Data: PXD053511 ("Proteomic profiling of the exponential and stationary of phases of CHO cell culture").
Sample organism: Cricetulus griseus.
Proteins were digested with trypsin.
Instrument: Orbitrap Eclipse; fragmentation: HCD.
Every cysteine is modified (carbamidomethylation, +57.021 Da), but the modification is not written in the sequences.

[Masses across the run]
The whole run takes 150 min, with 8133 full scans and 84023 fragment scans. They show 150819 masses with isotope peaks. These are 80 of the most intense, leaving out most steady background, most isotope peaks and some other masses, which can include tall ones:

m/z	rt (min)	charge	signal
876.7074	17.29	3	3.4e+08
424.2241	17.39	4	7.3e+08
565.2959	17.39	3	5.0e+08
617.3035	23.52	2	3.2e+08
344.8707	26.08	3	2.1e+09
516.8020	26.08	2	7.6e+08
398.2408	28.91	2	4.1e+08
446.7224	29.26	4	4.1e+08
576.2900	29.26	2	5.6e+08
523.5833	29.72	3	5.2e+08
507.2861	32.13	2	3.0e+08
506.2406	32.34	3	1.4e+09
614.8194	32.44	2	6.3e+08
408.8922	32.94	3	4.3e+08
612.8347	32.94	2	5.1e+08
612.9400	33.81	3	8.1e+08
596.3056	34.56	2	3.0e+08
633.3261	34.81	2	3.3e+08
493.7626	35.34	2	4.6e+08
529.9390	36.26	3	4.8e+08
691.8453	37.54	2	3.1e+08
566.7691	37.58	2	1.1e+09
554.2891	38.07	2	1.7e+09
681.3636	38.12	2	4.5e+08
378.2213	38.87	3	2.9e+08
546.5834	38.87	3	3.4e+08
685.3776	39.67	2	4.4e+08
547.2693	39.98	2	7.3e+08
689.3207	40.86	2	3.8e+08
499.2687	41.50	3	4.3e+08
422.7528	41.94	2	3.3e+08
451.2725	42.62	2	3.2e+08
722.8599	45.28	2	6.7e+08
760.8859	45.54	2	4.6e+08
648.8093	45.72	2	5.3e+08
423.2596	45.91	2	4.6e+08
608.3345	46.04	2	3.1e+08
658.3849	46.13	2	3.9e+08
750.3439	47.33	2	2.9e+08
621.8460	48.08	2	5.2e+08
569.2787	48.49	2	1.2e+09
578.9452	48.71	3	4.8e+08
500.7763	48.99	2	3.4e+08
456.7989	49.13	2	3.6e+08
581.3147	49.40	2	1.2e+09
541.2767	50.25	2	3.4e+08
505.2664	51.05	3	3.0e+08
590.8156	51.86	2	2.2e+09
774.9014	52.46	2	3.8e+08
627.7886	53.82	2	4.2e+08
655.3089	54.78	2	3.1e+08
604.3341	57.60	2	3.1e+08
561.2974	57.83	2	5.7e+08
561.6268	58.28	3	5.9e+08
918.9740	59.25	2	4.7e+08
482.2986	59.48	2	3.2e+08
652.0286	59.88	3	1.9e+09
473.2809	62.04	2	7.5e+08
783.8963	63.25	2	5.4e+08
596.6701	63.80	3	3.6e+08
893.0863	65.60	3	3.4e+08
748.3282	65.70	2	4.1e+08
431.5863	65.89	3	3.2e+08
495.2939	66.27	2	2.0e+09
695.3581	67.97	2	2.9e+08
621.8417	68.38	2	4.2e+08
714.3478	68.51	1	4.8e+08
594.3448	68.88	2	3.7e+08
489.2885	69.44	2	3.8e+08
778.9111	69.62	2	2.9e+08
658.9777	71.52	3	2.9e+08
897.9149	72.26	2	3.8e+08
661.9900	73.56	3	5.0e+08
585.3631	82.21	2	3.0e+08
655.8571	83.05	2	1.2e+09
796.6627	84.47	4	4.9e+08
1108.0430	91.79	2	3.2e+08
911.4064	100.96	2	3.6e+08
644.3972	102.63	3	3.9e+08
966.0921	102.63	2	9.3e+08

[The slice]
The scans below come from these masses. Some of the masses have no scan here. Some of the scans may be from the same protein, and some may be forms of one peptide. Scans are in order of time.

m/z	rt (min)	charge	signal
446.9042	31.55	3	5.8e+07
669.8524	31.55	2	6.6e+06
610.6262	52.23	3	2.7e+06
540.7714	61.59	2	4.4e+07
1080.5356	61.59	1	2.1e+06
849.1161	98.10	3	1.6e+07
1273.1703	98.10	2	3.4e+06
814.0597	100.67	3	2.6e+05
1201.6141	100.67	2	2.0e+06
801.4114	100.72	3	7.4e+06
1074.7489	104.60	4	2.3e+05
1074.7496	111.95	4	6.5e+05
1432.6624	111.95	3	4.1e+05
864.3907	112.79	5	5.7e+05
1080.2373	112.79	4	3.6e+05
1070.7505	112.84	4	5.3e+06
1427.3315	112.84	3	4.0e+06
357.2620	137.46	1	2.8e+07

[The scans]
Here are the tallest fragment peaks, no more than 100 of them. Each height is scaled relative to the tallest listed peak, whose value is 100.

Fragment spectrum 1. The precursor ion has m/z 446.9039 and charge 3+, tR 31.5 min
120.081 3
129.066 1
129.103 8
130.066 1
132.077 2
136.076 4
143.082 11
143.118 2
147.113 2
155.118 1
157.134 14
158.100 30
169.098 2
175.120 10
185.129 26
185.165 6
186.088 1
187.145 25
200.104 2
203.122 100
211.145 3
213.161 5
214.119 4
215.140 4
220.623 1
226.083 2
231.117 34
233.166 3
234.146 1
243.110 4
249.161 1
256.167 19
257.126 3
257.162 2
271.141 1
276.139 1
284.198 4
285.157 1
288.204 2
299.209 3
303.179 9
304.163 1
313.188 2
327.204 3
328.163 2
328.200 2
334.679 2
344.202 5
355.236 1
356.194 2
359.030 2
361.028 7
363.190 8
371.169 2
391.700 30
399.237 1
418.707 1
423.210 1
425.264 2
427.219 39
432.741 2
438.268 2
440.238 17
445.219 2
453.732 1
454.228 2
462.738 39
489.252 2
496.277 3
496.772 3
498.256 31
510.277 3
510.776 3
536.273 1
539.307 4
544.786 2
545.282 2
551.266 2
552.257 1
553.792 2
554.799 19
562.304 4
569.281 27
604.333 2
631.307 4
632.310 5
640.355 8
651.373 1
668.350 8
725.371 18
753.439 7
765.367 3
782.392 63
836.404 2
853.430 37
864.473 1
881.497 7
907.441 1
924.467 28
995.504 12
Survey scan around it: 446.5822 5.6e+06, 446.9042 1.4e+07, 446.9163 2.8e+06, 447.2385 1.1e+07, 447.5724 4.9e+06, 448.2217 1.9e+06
Marked peaks: 129.066 internal AG, 143.082 internal AA, 157.134 internal LA-CO, 175.120 y1, 185.129 internal LA, 185.165 internal VL-CO, 186.088 internal AGG, 200.104 internal AAG, 203.122 a2, 213.161 internal VL, 214.119 internal AAA, 220.623 y3++, 231.117 b2, 256.167 internal LAA, 257.126 internal AAGG, 271.141 internal AAAG, 276.139 y4-H2O++, 284.198 internal VLA, 285.157 internal AGGV, 303.179 y2, 327.204 internal LAAA, 334.679 y5++, 344.202 b3, 355.236 internal VLAA, 363.190 y6++, 391.700 y7++, 418.707 y8-NH3++, 423.210 y3-NH3, 427.219 y8++, 440.238 y3, 453.732 y9-H2O++, 454.228 y9-NH3++, 462.738 y9++, 489.252 y10-H2O++, 498.256 y10++, 539.307 b6-H2O, 551.266 y4-H2O, 552.257 y4-NH3, 554.799 y11++, 569.281 y4, 604.333 y12++, 668.350 y5, 725.371 y6, 765.367 y7-NH3, 782.392 y7, 836.404 y8-NH3, 853.430 y8, 907.441 y9-NH3, 924.467 y9, 995.504 y10
Proposed sequence: MVLAAAGGVEHQR (confidence 0.99)
Source protein: Cytochrome b-c1 complex subunit 1, mitochondrial (LOC100766805, A0A8C2QNC2)

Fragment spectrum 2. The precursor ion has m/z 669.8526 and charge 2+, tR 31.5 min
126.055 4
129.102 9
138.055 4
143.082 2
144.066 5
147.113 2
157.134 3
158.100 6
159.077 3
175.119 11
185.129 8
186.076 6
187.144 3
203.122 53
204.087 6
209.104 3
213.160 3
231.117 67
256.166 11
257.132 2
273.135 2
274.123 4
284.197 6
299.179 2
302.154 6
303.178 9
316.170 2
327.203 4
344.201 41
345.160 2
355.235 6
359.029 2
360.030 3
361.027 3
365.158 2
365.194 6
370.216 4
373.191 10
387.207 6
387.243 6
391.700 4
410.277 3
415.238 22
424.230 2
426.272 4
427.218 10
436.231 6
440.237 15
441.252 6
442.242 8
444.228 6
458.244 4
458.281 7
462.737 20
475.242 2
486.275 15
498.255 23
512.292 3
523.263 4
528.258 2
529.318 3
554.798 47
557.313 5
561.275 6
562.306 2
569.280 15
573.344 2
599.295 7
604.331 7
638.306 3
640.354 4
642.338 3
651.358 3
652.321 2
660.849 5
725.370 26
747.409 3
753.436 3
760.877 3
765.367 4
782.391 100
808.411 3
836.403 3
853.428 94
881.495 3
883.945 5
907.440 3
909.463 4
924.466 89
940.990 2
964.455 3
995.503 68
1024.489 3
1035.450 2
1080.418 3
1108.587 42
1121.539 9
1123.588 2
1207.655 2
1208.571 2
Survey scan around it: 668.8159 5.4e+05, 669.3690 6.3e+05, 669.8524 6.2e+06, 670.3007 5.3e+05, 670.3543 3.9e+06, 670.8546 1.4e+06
Same neutral mass as scan 1, at another charge and at about the same time. The peaks in common include that scan's y8, y8++, y9, y9++, y10, y10++, y11++ and y12++.
Marked peaks: 143.082 internal AA, 157.134 internal LA-CO, 175.119 y1, 185.129 internal LA, 203.122 a2, 213.160 internal VL, 231.117 b2, 256.166 internal LAA, 284.197 internal VLA, 303.178 y2, 327.203 internal LAAA, 344.201 b3, 355.235 internal VLAA, 387.243 a4, 391.700 y7++, 415.238 b4, 427.218 y8++, 440.237 y3, 458.281 a5, 462.737 y9++, 486.275 b5, 498.255 y10++, 529.318 a6, 554.798 y11++, 557.313 b6, 569.280 y4, 604.331 y12++, 660.849 p-H2O++, 725.370 y6, 765.367 y7-NH3, 782.391 y7, 836.403 y8-NH3, 853.428 y8, 907.440 y9-NH3, 924.466 y9, 995.503 y10, 1108.587 y11, 1207.655 y12
Proposed sequence: MVLAAAGGVEHQR (confidence 0.99)
Source protein: Cytochrome b-c1 complex subunit 1, mitochondrial (LOC100766805, A0A8C2QNC2)

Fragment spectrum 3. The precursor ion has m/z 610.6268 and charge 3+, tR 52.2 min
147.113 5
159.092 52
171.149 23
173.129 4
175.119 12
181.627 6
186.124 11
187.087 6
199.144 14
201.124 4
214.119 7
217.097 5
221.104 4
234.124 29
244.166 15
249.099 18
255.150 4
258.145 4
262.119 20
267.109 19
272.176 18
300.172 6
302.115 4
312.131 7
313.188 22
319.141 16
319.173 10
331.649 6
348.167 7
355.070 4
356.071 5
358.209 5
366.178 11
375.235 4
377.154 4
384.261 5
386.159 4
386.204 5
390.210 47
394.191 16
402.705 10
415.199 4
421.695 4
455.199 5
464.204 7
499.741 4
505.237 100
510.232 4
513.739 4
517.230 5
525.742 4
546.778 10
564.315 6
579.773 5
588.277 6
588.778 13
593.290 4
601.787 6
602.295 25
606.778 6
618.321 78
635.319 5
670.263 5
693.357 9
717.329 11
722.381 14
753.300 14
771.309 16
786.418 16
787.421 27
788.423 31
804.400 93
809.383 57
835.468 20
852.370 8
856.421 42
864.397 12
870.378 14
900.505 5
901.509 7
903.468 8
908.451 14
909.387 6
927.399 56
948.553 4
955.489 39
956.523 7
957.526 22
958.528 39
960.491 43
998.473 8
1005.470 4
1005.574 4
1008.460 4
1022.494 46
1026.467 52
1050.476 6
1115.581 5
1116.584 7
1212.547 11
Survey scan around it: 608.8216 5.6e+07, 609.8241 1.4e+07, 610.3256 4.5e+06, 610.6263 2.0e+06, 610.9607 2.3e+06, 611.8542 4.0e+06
Marked peaks: 159.092 imm(W), 173.129 internal TV-CO, 175.119 y1, 201.124 internal TV, 258.145 internal TVG, 272.176 internal WI-CO, 300.172 internal WI, 312.131 b3, 319.173 y3, 377.154 b7-H2O++, 386.159 b7++, 390.210 y4, 394.191 y7-NH3++, 402.705 y7++, 415.199 internal WID, 455.199 b9-H2O++, 464.204 b9++, 505.237 y5, 510.232 b5, 513.739 b10++, 606.778 b11++, 618.321 y6, 670.263 b6, 753.300 b7-H2O, 771.309 b7, 804.400 y7, 852.370 b8-H2O, 870.378 b8, 903.468 y8, 909.387 b9-H2O, 927.399 b9, 960.491 y9, 998.473 a10, 1008.460 b10-H2O, 1026.467 b10, 1212.547 b11
Proposed sequence: SSHPTCTVGVWIDAGSR (confidence 0.99)
Source protein: Cytochrome b-c1 complex subunit 1, mitochondrial (LOC100766805, A0A8C2QNC2)

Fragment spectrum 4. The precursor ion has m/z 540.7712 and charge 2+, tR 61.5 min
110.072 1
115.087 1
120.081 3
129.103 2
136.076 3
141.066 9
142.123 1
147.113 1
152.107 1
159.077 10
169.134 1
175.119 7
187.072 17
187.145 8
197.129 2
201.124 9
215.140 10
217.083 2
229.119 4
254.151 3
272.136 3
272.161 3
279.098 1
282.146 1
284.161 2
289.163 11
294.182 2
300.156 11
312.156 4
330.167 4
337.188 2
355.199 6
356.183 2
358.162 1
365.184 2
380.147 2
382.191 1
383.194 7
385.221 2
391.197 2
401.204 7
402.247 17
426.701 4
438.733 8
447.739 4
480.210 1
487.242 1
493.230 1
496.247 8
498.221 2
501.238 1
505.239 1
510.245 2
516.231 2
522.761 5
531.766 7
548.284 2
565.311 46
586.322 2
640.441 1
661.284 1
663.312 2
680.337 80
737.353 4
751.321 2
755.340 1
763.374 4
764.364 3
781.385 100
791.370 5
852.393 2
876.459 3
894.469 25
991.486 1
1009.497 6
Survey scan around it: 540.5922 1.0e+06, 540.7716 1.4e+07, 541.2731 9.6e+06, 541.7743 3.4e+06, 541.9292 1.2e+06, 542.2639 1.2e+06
Marked peaks: 136.076 imm(Y), 159.077 a2, 175.119 y1, 187.072 b2, 187.145 internal LT-CO, 197.129 internal LT-H2O, 201.124 internal DL-CO, 215.140 internal LT, 217.083 internal TD, 229.119 internal DL, 272.136 y2-NH3, 272.161 a3, 279.098 internal DY, 282.146 b3-H2O, 289.163 y2, 300.156 b3, 312.156 internal DLT-H2O, 330.167 internal DLT, 380.147 internal TDY, 382.191 y6-H2O++, 383.194 b4-H2O, 385.221 y3-NH3, 391.197 y6++, 401.204 b4, 402.247 y3, 438.733 y7-H2O++, 447.739 y7++, 493.230 internal LTDY, 496.247 y8-H2O++, 498.221 b5-H2O, 516.231 b5, 531.766 p-H2O++, 548.284 y4-NH3, 565.311 y4, 661.284 b6-H2O, 663.312 y5-NH3, 680.337 y5, 763.374 y6-H2O, 764.364 y6-NH3, 781.385 y6, 876.459 y7-H2O, 894.469 y7, 991.486 y8-H2O, 1009.497 y8
Proposed sequence: ADLTDYLNR (confidence 0.99)
Source protein: Cytochrome b-c1 complex subunit 1, mitochondrial (LOC100766805, A0A8C2QNC2)

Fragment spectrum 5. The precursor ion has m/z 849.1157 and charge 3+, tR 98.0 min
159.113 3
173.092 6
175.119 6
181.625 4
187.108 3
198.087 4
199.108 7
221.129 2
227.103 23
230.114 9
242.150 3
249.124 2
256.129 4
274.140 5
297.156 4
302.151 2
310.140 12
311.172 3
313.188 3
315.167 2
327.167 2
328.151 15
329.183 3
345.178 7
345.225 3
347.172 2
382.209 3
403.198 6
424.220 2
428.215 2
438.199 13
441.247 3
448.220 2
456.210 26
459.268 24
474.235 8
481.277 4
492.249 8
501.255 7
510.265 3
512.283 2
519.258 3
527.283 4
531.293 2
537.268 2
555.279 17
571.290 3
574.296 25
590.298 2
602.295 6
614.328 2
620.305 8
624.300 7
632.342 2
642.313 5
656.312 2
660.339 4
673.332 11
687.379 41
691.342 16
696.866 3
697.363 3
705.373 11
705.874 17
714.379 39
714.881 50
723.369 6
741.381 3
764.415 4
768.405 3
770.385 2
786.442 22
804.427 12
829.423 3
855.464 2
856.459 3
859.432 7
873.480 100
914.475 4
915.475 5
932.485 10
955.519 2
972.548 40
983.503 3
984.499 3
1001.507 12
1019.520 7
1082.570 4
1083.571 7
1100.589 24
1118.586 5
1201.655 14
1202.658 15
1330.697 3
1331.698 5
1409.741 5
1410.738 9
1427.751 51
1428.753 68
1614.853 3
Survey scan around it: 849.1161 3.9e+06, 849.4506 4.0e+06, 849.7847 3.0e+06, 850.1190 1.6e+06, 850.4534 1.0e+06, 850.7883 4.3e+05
Marked peaks: 159.113 internal SV-CO, 173.092 b2, 175.119 y1, 187.108 internal SV, 199.108 internal PE-CO, 221.129 internal TF-CO, 227.103 internal PE, 230.114 internal TQ, 242.150 internal LQ, 249.124 internal TF, 256.129 b3-H2O, 274.140 b3, 297.156 internal QSV-H2O, 310.140 internal PET-H2O, 311.172 internal LQS-H2O, 313.188 internal QAL, 315.167 internal QSV, 328.151 internal PET, 329.183 internal LQS, 345.225 y3, 347.172 internal FAQ, 403.198 b4-H2O, 441.247 internal QALQ, 448.220 internal TFAQ, 456.210 internal PETQ, 459.268 y4, 474.235 b5-H2O, 492.249 b5, 555.279 internal PETQV, 574.296 y5, 602.295 b6-H2O, 620.305 b6, 642.313 internal PETQVS, 673.332 b7-H2O, 687.379 y6, 691.342 b7, 705.373 y13-H2O++, 705.874 y13-H2O++ M+1, 714.379 y13++, 714.881 y13++ M+1, 786.442 y7, 804.427 b8, 855.464 y8-H2O, 856.459 y8-NH3, 873.480 y8, 914.475 b9-H2O, 932.485 b9, 955.519 y9-NH3, 972.548 y9, 1001.507 b10-H2O, 1019.520 b10, 1083.571 y10-NH3, 1118.586 b11, 1201.655 y11, 1202.658 y11 M+1, 1330.697 y12, 1331.698 y12 M+1, 1409.741 y13-H2O, 1427.751 y13, 1428.753 y13 M+1
Proposed sequence: TATFAQALQSVPETQVSVLDNGLR (confidence 0.99)
Source protein: Cytochrome b-c1 complex subunit 1, mitochondrial (LOC100766805, A0A8C2QNC2)

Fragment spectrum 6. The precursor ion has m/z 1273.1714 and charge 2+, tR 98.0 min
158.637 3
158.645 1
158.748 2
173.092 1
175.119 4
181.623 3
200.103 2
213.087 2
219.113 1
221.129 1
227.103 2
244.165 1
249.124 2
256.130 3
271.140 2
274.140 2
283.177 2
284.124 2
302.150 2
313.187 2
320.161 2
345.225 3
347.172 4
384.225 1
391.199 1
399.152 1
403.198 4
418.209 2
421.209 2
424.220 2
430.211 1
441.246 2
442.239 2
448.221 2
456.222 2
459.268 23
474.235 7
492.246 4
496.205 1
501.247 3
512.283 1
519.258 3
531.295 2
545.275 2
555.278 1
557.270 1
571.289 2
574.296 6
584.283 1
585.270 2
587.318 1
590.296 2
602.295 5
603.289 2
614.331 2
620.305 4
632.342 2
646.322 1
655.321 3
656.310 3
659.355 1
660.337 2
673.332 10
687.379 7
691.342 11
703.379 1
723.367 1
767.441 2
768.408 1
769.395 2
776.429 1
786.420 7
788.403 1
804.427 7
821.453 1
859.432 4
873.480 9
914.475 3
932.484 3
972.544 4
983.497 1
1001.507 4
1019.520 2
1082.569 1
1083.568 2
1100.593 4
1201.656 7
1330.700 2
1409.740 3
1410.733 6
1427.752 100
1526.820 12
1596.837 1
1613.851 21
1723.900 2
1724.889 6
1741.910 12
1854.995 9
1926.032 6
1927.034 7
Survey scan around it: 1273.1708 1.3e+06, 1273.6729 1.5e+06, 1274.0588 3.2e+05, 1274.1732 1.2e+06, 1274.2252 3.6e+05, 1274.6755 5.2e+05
Same neutral mass as scan 5, at another charge and at about the same time. Shared peaks include that scan's y4, y5, y6, y8, y9, y11, y12 and y13.
Marked peaks: 173.092 b2, 175.119 y1, 200.103 internal AQ, 219.113 internal FA, 221.129 internal TF-CO, 227.103 internal PE, 249.124 internal TF, 256.130 b3-H2O, 271.140 internal AQA, 274.140 b3, 302.150 internal ATF-H2O, 313.187 internal QAL, 320.161 internal ATF, 345.225 y3, 347.172 internal FAQ, 384.225 internal AQAL, 391.199 internal ATFA, 403.198 b4-H2O, 418.209 internal FAQA, 421.209 b4, 441.246 internal QALQ, 442.239 y4-NH3, 448.221 internal TFAQ, 459.268 y4, 474.235 b5-H2O, 492.246 b5, 555.278 internal PETQV, 557.270 y5-NH3, 574.296 y5, 602.295 b6-H2O, 620.305 b6, 673.332 b7-H2O, 687.379 y6, 691.342 b7, 776.429 a8, 786.420 b8-H2O, 804.427 b8, 873.480 y8, 914.475 b9-H2O, 932.484 b9, 972.544 y9, 1001.507 b10-H2O, 1019.520 b10, 1201.656 y11, 1330.700 y12, 1409.740 y13-H2O, 1410.733 y13-NH3, 1427.752 y13, 1526.820 y14, 1596.837 y15-NH3, 1613.851 y15, 1723.900 y16-H2O, 1724.889 y16-NH3, 1741.910 y16, 1854.995 y17, 1926.032 y18, 1927.034 y18 M+1
Proposed sequence: TATFAQALQSVPETQVSVLDNGLR (confidence 0.99)
Source protein: Cytochrome b-c1 complex subunit 1, mitochondrial (LOC100766805, A0A8C2QNC2)

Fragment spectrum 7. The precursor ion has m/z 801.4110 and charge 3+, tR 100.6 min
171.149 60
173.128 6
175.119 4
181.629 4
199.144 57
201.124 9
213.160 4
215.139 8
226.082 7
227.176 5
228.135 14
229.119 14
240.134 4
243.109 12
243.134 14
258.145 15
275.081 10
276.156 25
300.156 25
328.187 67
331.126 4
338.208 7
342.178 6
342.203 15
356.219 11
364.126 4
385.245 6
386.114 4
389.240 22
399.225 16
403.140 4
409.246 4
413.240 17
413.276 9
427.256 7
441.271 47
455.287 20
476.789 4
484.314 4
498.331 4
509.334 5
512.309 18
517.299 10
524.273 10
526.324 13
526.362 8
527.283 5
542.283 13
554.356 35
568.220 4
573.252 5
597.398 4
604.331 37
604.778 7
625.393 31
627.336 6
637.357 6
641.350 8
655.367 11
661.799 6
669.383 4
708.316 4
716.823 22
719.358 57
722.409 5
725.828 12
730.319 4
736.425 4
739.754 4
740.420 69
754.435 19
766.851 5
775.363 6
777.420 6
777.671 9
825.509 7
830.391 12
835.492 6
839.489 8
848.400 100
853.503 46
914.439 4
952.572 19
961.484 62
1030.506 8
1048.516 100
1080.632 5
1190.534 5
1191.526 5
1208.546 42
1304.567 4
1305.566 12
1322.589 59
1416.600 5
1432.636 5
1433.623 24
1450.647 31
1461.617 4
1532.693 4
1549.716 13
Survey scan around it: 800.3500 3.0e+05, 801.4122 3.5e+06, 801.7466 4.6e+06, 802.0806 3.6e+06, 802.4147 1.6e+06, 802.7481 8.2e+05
Marked peaks: 171.149 a2, 173.128 internal SL-CO, 199.144 b2, 201.124 internal SL, 213.160 internal IV, 215.139 internal EL-CO, 227.176 internal LL, 228.135 internal VQ, 229.119 internal VE, 243.109 internal QN, 243.134 internal EL, 258.145 y2-H2O, 275.081 internal NC, 276.156 y2, 300.156 internal LAD, 328.187 b3, 331.126 internal DSQ, 338.208 internal ELL-H2O, 342.178 internal VQN, 342.203 internal VEL, 356.219 internal ELL, 389.240 y3, 399.225 internal ADIV, 403.140 internal QNC, 413.240 internal LLAD, 413.276 a4, 427.256 internal ELLA, 441.271 b4, 455.287 internal VELL, 517.299 y4, 526.362 a5, 554.356 b5, 597.398 a6, 604.331 y5, 604.778 y10++, 625.393 b6, 661.799 y11++, 716.823 y12-H2O++, 719.358 y6, 722.409 b7-H2O, 725.828 y12++, 740.420 b7, 766.851 y13-NH3++, 775.363 y13++, 825.509 a8, 830.391 y7-H2O, 835.492 b8-H2O, 848.400 y7, 853.503 b8, 952.572 b9, 961.484 y8, 1030.506 y9-H2O, 1048.516 y9, 1080.632 b10, 1190.534 y10-H2O, 1191.526 y10-NH3, 1208.546 y10, 1305.566 y11-NH3, 1322.589 y11, 1432.636 y12-H2O, 1433.623 y12-NH3, 1450.647 y12, 1532.693 y13-NH3, 1549.716 y13
Proposed sequence: VVELLADIVQNCSLEDSQIEK (confidence 0.99)
Source protein: Cytochrome b-c1 complex subunit 1, mitochondrial (LOC100766805, A0A8C2QNC2)

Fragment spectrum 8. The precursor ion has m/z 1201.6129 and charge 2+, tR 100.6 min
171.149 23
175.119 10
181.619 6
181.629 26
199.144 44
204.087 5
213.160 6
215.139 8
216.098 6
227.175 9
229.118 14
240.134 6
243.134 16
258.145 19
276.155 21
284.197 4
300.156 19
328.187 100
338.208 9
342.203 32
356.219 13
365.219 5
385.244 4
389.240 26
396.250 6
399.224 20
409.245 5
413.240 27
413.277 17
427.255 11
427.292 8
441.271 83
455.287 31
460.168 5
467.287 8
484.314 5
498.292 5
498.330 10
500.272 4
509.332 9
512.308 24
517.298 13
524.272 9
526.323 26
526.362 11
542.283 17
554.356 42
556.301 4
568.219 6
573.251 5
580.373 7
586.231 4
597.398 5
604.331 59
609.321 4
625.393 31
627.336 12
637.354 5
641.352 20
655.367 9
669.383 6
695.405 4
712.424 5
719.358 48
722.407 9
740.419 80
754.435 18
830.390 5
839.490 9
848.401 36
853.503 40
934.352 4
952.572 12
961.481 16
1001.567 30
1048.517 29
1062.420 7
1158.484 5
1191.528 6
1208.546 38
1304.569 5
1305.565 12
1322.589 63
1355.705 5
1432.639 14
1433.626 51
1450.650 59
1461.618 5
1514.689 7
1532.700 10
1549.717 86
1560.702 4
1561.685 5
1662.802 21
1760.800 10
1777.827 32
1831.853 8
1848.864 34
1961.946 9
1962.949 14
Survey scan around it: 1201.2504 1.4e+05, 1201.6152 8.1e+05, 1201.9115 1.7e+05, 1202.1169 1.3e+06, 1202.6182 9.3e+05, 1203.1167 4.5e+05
Same neutral mass as scan 7, in a different charge state and at about the same time. Shared peaks include that scan's y6, y7, y8, y9, y10, y11, y12 and y13.
Marked peaks: 171.149 a2, 199.144 b2, 213.160 internal IV, 215.139 internal EL-CO, 216.098 internal SQ, 227.175 internal LL, 229.118 internal VE, 243.134 internal EL, 258.145 y2-H2O, 276.155 y2, 300.156 internal LAD, 328.187 b3, 338.208 internal ELL-H2O, 342.203 internal VEL, 356.219 internal ELL, 389.240 y3, 399.224 internal ADIV, 413.240 internal LLAD, 413.277 a4, 427.255 internal ELLA, 441.271 b4, 455.287 internal VELL, 460.168 internal EDSQ, 500.272 y4-NH3, 517.298 y4, 526.362 a5, 554.356 b5, 597.398 a6, 604.331 y5, 625.393 b6, 712.424 a7, 719.358 y6, 722.407 b7-H2O, 740.419 b7, 830.390 y7-H2O, 848.401 y7, 853.503 b8, 952.572 b9, 961.481 y8, 1048.517 y9, 1191.528 y10-NH3, 1208.546 y10, 1304.569 y11-H2O, 1305.565 y11-NH3, 1322.589 y11, 1432.639 y12-H2O, 1433.626 y12-NH3, 1450.650 y12, 1532.700 y13-NH3, 1549.717 y13, 1662.802 y14, 1760.800 y15-NH3, 1777.827 y15, 1831.853 y16-NH3, 1848.864 y16, 1961.946 y17, 1962.949 y17 M+1
Proposed sequence: VVELLADIVQNCSLEDSQIEK (confidence 0.99)
Source protein: Cytochrome b-c1 complex subunit 1, mitochondrial (LOC100766805, A0A8C2QNC2)

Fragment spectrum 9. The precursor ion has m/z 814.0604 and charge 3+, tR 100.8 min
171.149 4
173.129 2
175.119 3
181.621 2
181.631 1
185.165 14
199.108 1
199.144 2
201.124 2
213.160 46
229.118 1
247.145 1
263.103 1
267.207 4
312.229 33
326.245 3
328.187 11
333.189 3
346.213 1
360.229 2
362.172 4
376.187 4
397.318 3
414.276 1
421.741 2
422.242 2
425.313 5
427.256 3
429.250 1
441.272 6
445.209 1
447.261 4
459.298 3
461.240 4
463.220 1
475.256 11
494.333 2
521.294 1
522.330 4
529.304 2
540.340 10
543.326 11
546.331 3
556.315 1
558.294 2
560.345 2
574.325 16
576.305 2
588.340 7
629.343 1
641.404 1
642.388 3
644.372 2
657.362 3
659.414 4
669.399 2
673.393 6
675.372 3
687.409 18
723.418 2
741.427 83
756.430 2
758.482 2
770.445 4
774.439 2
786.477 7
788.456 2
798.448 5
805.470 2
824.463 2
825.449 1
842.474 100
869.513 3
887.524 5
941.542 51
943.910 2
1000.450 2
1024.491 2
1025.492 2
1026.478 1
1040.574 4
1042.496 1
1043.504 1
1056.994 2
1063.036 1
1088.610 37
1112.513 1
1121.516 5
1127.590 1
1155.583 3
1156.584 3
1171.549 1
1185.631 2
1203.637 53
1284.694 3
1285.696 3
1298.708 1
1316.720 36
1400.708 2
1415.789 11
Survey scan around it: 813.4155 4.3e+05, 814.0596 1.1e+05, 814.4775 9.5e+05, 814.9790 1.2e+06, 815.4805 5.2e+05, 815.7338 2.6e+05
Marked peaks: none
Proposed sequence: unidentified

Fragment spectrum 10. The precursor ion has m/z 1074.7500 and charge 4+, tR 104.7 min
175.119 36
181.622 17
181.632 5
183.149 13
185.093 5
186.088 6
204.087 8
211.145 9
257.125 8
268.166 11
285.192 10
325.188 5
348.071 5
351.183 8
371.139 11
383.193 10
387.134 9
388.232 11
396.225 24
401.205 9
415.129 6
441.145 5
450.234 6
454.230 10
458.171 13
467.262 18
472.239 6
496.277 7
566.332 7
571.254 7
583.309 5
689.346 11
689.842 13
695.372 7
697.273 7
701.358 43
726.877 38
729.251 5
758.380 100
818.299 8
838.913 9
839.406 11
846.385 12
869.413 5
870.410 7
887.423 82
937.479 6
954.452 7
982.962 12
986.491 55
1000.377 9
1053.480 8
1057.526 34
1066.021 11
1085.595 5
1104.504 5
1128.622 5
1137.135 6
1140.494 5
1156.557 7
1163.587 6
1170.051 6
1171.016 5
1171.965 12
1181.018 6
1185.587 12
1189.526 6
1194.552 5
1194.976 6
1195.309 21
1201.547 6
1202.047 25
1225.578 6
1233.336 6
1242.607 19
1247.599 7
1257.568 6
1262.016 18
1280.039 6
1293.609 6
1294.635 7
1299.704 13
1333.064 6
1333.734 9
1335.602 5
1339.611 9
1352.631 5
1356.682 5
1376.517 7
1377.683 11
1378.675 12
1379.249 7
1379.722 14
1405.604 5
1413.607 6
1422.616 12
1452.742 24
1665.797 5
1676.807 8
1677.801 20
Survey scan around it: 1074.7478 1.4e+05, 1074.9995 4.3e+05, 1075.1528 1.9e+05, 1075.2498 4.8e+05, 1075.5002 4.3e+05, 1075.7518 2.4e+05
Marked peaks: 175.119 y1, 183.149 internal PL-CO, 185.093 internal PS, 186.088 internal QG, 211.145 internal PL, 257.125 internal GQA, 268.166 internal PLG, 351.183 y6++, 371.139 b3-H2O, 383.193 internal VEGP, 388.232 y3, 396.225 internal PLGQ, 467.262 internal PLGQA, 566.332 internal PLGQAV, 701.358 y6, 726.877 y14++, 729.251 b6-H2O, 758.380 y7, 818.299 b7, 869.413 y8-H2O, 887.423 y8, 986.491 y9, 1057.526 y10, 1185.587 y11, 1225.578 y12-NH3, 1242.607 y12, 1376.517 b12-NH3, 1413.607 b25-H2O++, 1422.616 b25++, 1452.742 y14
Proposed sequence: EMQENDASM[Oxidation]QNVVFDYLHATAFQGTPLGQAVEGPSENVR (confidence 0.90)
Source protein: Cytochrome b-c1 complex subunit 1, mitochondrial (LOC100766805, A0A8C2QNC2)

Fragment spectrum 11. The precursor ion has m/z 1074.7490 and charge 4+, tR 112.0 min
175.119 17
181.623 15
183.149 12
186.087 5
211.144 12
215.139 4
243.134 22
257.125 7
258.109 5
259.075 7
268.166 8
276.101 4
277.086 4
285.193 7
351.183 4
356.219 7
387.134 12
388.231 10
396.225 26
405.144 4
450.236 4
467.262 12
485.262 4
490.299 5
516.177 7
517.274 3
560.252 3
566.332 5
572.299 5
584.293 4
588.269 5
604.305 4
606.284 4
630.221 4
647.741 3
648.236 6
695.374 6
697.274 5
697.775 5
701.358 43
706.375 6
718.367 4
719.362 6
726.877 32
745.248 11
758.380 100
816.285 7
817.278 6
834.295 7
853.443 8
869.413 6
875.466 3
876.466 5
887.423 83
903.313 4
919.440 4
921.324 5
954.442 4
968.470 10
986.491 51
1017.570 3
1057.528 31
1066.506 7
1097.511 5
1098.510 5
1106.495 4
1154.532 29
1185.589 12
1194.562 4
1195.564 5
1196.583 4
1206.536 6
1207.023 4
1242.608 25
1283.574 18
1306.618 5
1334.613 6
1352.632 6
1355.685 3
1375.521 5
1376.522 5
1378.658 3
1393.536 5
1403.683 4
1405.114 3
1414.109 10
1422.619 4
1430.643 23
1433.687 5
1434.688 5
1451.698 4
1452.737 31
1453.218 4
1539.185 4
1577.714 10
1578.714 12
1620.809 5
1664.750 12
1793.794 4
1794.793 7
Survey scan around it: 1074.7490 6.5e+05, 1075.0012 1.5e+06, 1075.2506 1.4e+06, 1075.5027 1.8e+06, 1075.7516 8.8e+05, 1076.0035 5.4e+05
Same precursor as scan 10, but 7 min later. A modification may sit on another residue here, which would move the fragments between the two sites. Recurring here: that scan's y7, y8, y9, y10, y11, y12, y14 and y14++.
Marked peaks: 175.119 y1, 183.149 internal PL-CO, 186.087 internal QG, 211.144 internal PL, 257.125 internal GQA, 258.109 internal QE, 259.075 b2-H2O, 268.166 internal PLG, 276.101 internal M[Oxidation]Q, 277.086 b2, 351.183 y6++, 387.134 b3-H2O, 388.231 y3, 396.225 internal PLGQ, 405.144 b3, 467.262 internal PLGQA, 516.177 b4-H2O, 517.274 y4, 566.332 internal PLGQAV, 584.293 y11-H2O++, 604.305 y5, 630.221 b5-H2O, 648.236 b5, 701.358 y6, 718.367 y14-NH3++, 726.877 y14++, 745.248 b6-H2O, 758.380 y7, 816.285 b7-H2O, 834.295 b7, 869.413 y8-H2O, 887.423 y8, 903.313 b8-H2O, 921.324 b8, 986.491 y9, 1057.528 y10, 1185.589 y11, 1242.608 y12, 1355.685 y13, 1375.521 b12-H2O, 1376.522 b12-NH3, 1393.536 b12, 1414.109 b25-NH3++, 1422.619 b25++, 1452.737 y14
Proposed sequence: EM[Oxidation]QENDASMQNVVFDYLHATAFQGTPLGQAVEGPSENVR (confidence 0.99)
Source protein: Cytochrome b-c1 complex subunit 1, mitochondrial (LOC100766805, A0A8C2QNC2)
Probable co-eluting peptide: IEIESFFEGEDFSETLTR, charge 2, m/z 1075.00; its peaks: 243.134 b2, 356.219 b3, 485.262 b4, 490.299 y4, 706.375 y6, 719.362 b6, 853.443 y7, 968.470 y8, 1097.511 y9, 1154.532 y10, 1283.574 y11, 1430.643 y12, 1577.714 y13, 1664.750 y14, 1793.794 y15

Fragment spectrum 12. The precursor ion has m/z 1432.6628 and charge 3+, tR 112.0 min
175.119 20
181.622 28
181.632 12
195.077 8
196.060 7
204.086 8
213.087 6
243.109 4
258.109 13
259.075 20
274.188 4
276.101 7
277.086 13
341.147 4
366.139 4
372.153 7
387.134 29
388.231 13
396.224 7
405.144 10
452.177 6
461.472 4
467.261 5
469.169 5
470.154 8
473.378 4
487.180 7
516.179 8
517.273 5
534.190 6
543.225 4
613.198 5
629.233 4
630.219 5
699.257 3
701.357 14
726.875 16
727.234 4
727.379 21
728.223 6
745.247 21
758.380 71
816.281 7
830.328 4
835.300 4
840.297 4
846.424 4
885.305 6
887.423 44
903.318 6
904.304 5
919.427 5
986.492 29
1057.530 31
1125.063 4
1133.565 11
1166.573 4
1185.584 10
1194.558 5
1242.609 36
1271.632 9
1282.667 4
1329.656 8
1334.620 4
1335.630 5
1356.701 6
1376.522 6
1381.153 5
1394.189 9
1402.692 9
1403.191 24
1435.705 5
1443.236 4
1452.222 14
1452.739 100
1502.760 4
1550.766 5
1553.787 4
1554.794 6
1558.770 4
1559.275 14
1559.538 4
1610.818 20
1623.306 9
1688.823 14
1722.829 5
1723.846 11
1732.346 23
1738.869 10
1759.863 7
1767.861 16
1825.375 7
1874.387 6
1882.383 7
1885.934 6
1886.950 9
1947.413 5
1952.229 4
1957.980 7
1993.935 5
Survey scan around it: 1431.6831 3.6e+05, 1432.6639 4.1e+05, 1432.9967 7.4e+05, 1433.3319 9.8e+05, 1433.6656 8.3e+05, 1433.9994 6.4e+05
Same neutral mass as scan 11, in a different charge state and at about the same time. Recurring here: that scan's y7, y8, y9, y10, y11, y12, y14 and y14++.
Marked peaks: 175.119 y1, 213.087 b2-CH4SO, 243.109 internal QN, 258.109 internal QE, 259.075 b2-H2O, 274.188 y2, 276.101 internal M[Oxidation]Q, 277.086 b2, 341.147 b3-CH4SO, 372.153 internal QEN, 387.134 b3-H2O, 388.231 y3, 396.224 internal PLGQ, 405.144 b3, 467.261 internal PLGQA, 487.180 internal QEND, 516.179 b4-H2O, 517.273 y4, 534.190 b4, 630.219 b5-H2O, 699.257 b6-CH4SO, 701.357 y6, 726.875 y14++, 727.379 y14++ M+1, 745.247 b6-H2O, 758.380 y7, 816.281 b7-H2O, 887.423 y8, 903.318 b8-H2O, 904.304 b8-NH3, 986.492 y9, 1057.530 y10, 1133.565 y22++, 1185.584 y11, 1242.609 y12, 1271.632 y24++, 1376.522 b12-NH3, 1402.692 y26++, 1403.191 y26++ M+1, 1452.222 y27++, 1452.739 y14, 1553.787 y15, 1554.794 y15 M+1, 1558.770 y29++, 1559.275 y29++ M+1, 1610.818 y16, 1722.829 y32-H2O++, 1738.869 y17, 1885.934 y18, 1886.950 y18 M+1
Proposed sequence: EM[Oxidation]QENDASMQNVVFDYLHATAFQGTPLGQAVEGPSENVR (confidence 0.99)
Source protein: Cytochrome b-c1 complex subunit 1, mitochondrial (LOC100766805, A0A8C2QNC2)

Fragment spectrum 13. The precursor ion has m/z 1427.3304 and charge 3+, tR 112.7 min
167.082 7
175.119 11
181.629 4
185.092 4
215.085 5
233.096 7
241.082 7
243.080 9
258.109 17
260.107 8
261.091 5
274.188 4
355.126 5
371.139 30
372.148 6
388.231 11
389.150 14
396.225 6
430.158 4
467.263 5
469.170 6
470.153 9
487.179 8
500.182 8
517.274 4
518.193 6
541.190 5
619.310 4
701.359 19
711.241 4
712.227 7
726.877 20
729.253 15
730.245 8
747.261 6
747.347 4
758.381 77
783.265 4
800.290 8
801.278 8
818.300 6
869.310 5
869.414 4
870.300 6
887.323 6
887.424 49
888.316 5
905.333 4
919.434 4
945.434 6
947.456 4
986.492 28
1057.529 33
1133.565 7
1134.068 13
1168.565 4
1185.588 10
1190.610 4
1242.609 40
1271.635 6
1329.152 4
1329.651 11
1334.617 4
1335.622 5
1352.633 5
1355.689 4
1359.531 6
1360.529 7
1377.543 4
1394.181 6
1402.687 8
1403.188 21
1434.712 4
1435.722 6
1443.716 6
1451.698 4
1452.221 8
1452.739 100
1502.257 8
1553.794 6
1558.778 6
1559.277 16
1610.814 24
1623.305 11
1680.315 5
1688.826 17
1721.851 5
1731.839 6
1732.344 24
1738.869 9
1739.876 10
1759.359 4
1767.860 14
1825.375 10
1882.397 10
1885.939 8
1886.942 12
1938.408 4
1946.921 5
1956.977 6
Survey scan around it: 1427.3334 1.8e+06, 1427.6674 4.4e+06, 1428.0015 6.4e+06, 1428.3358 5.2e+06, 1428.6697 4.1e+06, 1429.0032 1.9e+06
Against scan 12, the neutral mass is about 16.00 Da lighter. Shared peaks include that scan's y16, y17, y18, y22++, y24++, y26++, y27++ and y29++. Moved by the same mass: that scan's b2 to 261.091, b3 to 389.150, b4 to 518.193.
Marked peaks: 167.082 internal PS-H2O, 175.119 y1, 185.092 internal PS, 233.096 a2, 243.080 b2-H2O, 258.109 internal QE, 260.107 internal MQ, 261.091 b2, 274.188 y2, 371.139 b3-H2O, 388.231 y3, 389.150 b3, 396.225 internal PLGQ, 430.158 internal ENDA, 467.263 internal PLGQA, 487.179 internal QEND, 500.182 b4-H2O, 517.274 y4, 518.193 b4, 701.359 y6, 726.877 y14++, 729.253 b6-H2O, 747.261 b6, 758.381 y7, 800.290 b7-H2O, 801.278 b7-NH3, 818.300 b7, 869.414 y8-H2O, 887.323 b8-H2O, 887.424 y8, 905.333 b8, 986.492 y9, 1057.529 y10, 1133.565 y22++, 1134.068 y22++ M+1, 1168.565 y11-NH3, 1185.588 y11, 1242.609 y12, 1271.635 y24++, 1329.152 y25++, 1329.651 y25++ M+1, 1355.689 y13, 1359.531 b12-H2O, 1360.529 b12-H2O M+1, 1377.543 b12, 1394.181 y26-NH3++, 1402.687 y26++, 1403.188 y26++ M+1, 1435.722 y14-NH3, 1443.716 y27-NH3++, 1452.221 y27++, 1452.739 y14, 1553.794 y15, 1558.778 y29++, 1559.277 y29++ M+1, 1610.814 y16, 1721.851 y17-NH3, 1731.839 y32++, 1738.869 y17, 1739.876 y17 M+1, 1885.939 y18, 1886.942 y18 M+1, 1956.977 y19
Proposed sequence: EMQENDASMQNVVFDYLHATAFQGTPLGQAVEGPSENVR (confidence 0.99)
Source protein: Cytochrome b-c1 complex subunit 1, mitochondrial (LOC100766805, A0A8C2QNC2)

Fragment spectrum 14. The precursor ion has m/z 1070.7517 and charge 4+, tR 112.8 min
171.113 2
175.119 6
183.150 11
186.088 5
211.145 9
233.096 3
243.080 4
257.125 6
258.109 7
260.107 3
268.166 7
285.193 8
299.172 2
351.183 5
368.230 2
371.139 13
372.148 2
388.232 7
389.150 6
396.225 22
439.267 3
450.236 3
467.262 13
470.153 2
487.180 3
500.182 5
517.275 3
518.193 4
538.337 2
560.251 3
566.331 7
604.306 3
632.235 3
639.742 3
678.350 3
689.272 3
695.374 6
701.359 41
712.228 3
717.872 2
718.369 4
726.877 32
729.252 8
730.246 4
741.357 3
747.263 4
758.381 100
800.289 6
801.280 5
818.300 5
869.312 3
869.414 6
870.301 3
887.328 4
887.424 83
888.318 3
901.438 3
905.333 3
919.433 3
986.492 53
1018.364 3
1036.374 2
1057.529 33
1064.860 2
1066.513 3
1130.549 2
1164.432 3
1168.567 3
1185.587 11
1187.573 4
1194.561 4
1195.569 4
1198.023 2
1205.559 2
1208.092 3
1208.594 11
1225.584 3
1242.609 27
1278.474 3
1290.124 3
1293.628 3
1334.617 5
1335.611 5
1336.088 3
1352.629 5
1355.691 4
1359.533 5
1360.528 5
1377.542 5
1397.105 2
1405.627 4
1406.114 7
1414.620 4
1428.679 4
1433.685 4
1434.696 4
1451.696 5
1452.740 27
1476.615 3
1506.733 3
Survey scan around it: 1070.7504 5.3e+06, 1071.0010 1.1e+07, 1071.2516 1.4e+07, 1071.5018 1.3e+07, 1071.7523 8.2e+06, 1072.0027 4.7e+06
The same neutral mass as scan 13, at another charge and at about the same time. Recurring here: scan 13's y8, y9, y10, y11, y12, y13, y14 and y14++.
Marked peaks: 171.113 internal LG, 175.119 y1, 183.150 internal PL-CO, 186.088 internal QG, 211.145 internal PL, 233.096 a2, 243.080 b2-H2O, 257.125 internal GQA, 258.109 internal QE, 260.107 internal MQ, 268.166 internal PLG, 299.172 internal LGQ, 351.183 y6++, 371.139 b3-H2O, 388.232 y3, 389.150 b3, 396.225 internal PLGQ, 467.262 internal PLGQA, 487.180 internal QEND, 500.182 b4-H2O, 517.275 y4, 518.193 b4, 566.331 internal PLGQAV, 604.306 y5, 632.235 b5, 678.350 y13++, 701.359 y6, 717.872 y14-H2O++, 718.369 y14-NH3++, 726.877 y14++, 729.252 b6-H2O, 741.357 y7-NH3, 747.263 b6, 758.381 y7, 800.289 b7-H2O, 801.280 b7-NH3, 818.300 b7, 869.414 y8-H2O, 887.328 b8-H2O, 887.424 y8, 905.333 b8, 986.492 y9, 1018.364 b9-H2O, 1036.374 b9, 1057.529 y10, 1164.432 b10, 1168.567 y11-NH3, 1185.587 y11, 1198.023 b21++, 1225.584 y12-NH3, 1242.609 y12, 1278.474 b11, 1355.691 y13, 1359.533 b12-H2O, 1360.528 b12-NH3, 1377.542 b12, 1405.627 b25-H2O++, 1406.114 b25-NH3++, 1414.620 b25++, 1452.740 y14, 1476.615 b13
Proposed sequence: EMQENDASMQNVVFDYLHATAFQGTPLGQAVEGPSENVR (confidence 0.99)
Source protein: Cytochrome b-c1 complex subunit 1, mitochondrial (LOC100766805, A0A8C2QNC2)

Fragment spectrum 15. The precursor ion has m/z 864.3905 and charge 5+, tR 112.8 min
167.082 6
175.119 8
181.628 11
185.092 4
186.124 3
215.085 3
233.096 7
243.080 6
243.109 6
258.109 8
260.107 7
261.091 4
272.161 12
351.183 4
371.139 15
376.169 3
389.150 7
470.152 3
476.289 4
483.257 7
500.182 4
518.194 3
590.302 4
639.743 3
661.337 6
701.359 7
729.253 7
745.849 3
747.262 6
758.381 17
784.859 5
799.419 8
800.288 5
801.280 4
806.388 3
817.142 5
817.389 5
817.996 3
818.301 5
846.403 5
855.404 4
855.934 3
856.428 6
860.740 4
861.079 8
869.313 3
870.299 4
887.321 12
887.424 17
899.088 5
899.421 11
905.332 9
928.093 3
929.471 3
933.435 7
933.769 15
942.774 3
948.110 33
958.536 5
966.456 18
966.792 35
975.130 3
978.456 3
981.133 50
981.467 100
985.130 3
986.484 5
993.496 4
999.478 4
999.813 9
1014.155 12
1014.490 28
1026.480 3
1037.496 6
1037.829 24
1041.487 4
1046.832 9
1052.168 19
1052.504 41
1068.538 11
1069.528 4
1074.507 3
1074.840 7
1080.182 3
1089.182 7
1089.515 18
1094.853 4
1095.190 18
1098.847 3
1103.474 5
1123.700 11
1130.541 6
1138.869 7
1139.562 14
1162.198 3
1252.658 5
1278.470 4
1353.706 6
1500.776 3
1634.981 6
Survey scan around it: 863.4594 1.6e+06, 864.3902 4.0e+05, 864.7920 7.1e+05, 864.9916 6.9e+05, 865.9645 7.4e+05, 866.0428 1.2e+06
Marked peaks: none
Proposed sequence: none found

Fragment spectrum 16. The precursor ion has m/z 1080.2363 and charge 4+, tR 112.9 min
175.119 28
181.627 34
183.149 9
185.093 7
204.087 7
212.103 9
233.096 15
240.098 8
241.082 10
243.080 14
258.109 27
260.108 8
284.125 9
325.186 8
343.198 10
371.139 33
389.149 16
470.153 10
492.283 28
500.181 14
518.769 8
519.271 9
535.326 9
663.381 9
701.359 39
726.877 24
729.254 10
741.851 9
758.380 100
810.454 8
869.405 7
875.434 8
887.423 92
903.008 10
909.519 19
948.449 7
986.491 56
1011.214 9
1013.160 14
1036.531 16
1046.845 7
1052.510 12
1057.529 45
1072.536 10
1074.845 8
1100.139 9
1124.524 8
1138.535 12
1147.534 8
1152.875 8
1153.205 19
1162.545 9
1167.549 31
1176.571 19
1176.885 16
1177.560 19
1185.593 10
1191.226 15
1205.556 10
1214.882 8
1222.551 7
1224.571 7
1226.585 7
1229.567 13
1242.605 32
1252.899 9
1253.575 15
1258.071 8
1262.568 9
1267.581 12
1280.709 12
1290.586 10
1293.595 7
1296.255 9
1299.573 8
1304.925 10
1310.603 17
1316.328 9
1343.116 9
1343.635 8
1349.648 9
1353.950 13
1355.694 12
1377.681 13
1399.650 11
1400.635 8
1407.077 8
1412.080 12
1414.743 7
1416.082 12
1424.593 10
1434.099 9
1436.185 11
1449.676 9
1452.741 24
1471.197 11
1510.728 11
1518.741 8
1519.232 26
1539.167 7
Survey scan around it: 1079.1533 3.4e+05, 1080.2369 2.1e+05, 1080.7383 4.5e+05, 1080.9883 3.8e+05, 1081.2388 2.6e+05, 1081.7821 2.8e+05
Marked peaks: 175.119 y1, 185.093 internal PS, 233.096 a2, 240.098 internal QE-H2O, 243.080 b2-H2O, 258.109 internal QE, 260.108 internal MQ, 284.125 internal EGP, 371.139 b3-H2O, 389.149 b3, 500.181 b4-H2O, 701.359 y6, 726.877 y14++, 729.254 b6-H2O, 758.380 y7, 869.405 y8-H2O, 887.423 y8, 986.491 y9, 1057.529 y10, 1138.535 y31+++, 1167.549 y32+++, 1185.593 y11, 1191.226 y33+++, 1229.567 y34+++, 1242.605 y12, 1267.581 y35+++, 1310.603 y36+++, 1355.694 y13, 1424.593 b25-H2O++, 1452.741 y14, 1471.197 y27++
Proposed sequence: EMQENDASMQNVVFDYLHATAFQGTPLGQAVEGPSENVR plus a calcium ion in place of two protons (+37.947 Da), site not determined (confidence 0.40)
Source protein: Cytochrome b-c1 complex subunit 1, mitochondrial (LOC100766805, A0A8C2QNC2), if the peptide is right

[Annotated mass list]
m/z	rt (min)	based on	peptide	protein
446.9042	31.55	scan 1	MVLAAAGGVEHQR	Cytochrome b-c1 complex subunit 1, mitochondrial (A0A8C2QNC2)
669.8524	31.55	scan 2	MVLAAAGGVEHQR	Cytochrome b-c1 complex subunit 1, mitochondrial (A0A8C2QNC2)
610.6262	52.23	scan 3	SSHPTCTVGVWIDAGSR	Cytochrome b-c1 complex subunit 1, mitochondrial (A0A8C2QNC2)
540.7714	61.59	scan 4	ADLTDYLNR	Cytochrome b-c1 complex subunit 1, mitochondrial (A0A8C2QNC2)
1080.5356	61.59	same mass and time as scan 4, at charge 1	ADLTDYLNR	Cytochrome b-c1 complex subunit 1, mitochondrial (A0A8C2QNC2)
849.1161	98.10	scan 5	TATFAQALQSVPETQVSVLDNGLR	Cytochrome b-c1 complex subunit 1, mitochondrial (A0A8C2QNC2)
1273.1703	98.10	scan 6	TATFAQALQSVPETQVSVLDNGLR	Cytochrome b-c1 complex subunit 1, mitochondrial (A0A8C2QNC2)
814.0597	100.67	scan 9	not assigned	-
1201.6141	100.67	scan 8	VVELLADIVQNCSLEDSQIEK	Cytochrome b-c1 complex subunit 1, mitochondrial (A0A8C2QNC2)
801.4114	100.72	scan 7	VVELLADIVQNCSLEDSQIEK	Cytochrome b-c1 complex subunit 1, mitochondrial (A0A8C2QNC2)
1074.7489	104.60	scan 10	EMQENDASM[Oxidation]QNVVFDYLHATAFQGTPLGQAVEGPSENVR	Cytochrome b-c1 complex subunit 1, mitochondrial (A0A8C2QNC2)
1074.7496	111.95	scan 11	EM[Oxidation]QENDASMQNVVFDYLHATAFQGTPLGQAVEGPSENVR	Cytochrome b-c1 complex subunit 1, mitochondrial (A0A8C2QNC2)
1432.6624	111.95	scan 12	EM[Oxidation]QENDASMQNVVFDYLHATAFQGTPLGQAVEGPSENVR	Cytochrome b-c1 complex subunit 1, mitochondrial (A0A8C2QNC2)
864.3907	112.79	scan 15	not assigned	-
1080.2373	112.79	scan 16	EMQENDASMQNVVFDYLHATAFQGTPLGQAVEGPSENVR + a calcium ion in place of two protons (+37.947 Da) (site open) (only a guess)	Cytochrome b-c1 complex subunit 1, mitochondrial (A0A8C2QNC2), if the peptide is right
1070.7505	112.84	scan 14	EMQENDASMQNVVFDYLHATAFQGTPLGQAVEGPSENVR	Cytochrome b-c1 complex subunit 1, mitochondrial (A0A8C2QNC2)
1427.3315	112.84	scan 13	EMQENDASMQNVVFDYLHATAFQGTPLGQAVEGPSENVR	Cytochrome b-c1 complex subunit 1, mitochondrial (A0A8C2QNC2)
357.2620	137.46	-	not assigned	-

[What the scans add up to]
- Scans 1, 2, 3, 4, 5, 6, 7, 8, 10, 11, 12, 13 and 14: 6 peptides of Cytochrome b-c1 complex subunit 1, mitochondrial (LOC100766805, A0A8C2QNC2). These scans cover residues 35-58, 64-80, 143-163, 171-209, 214-222 and 229-241 of its 480 residues. Scan 16 may belong here too.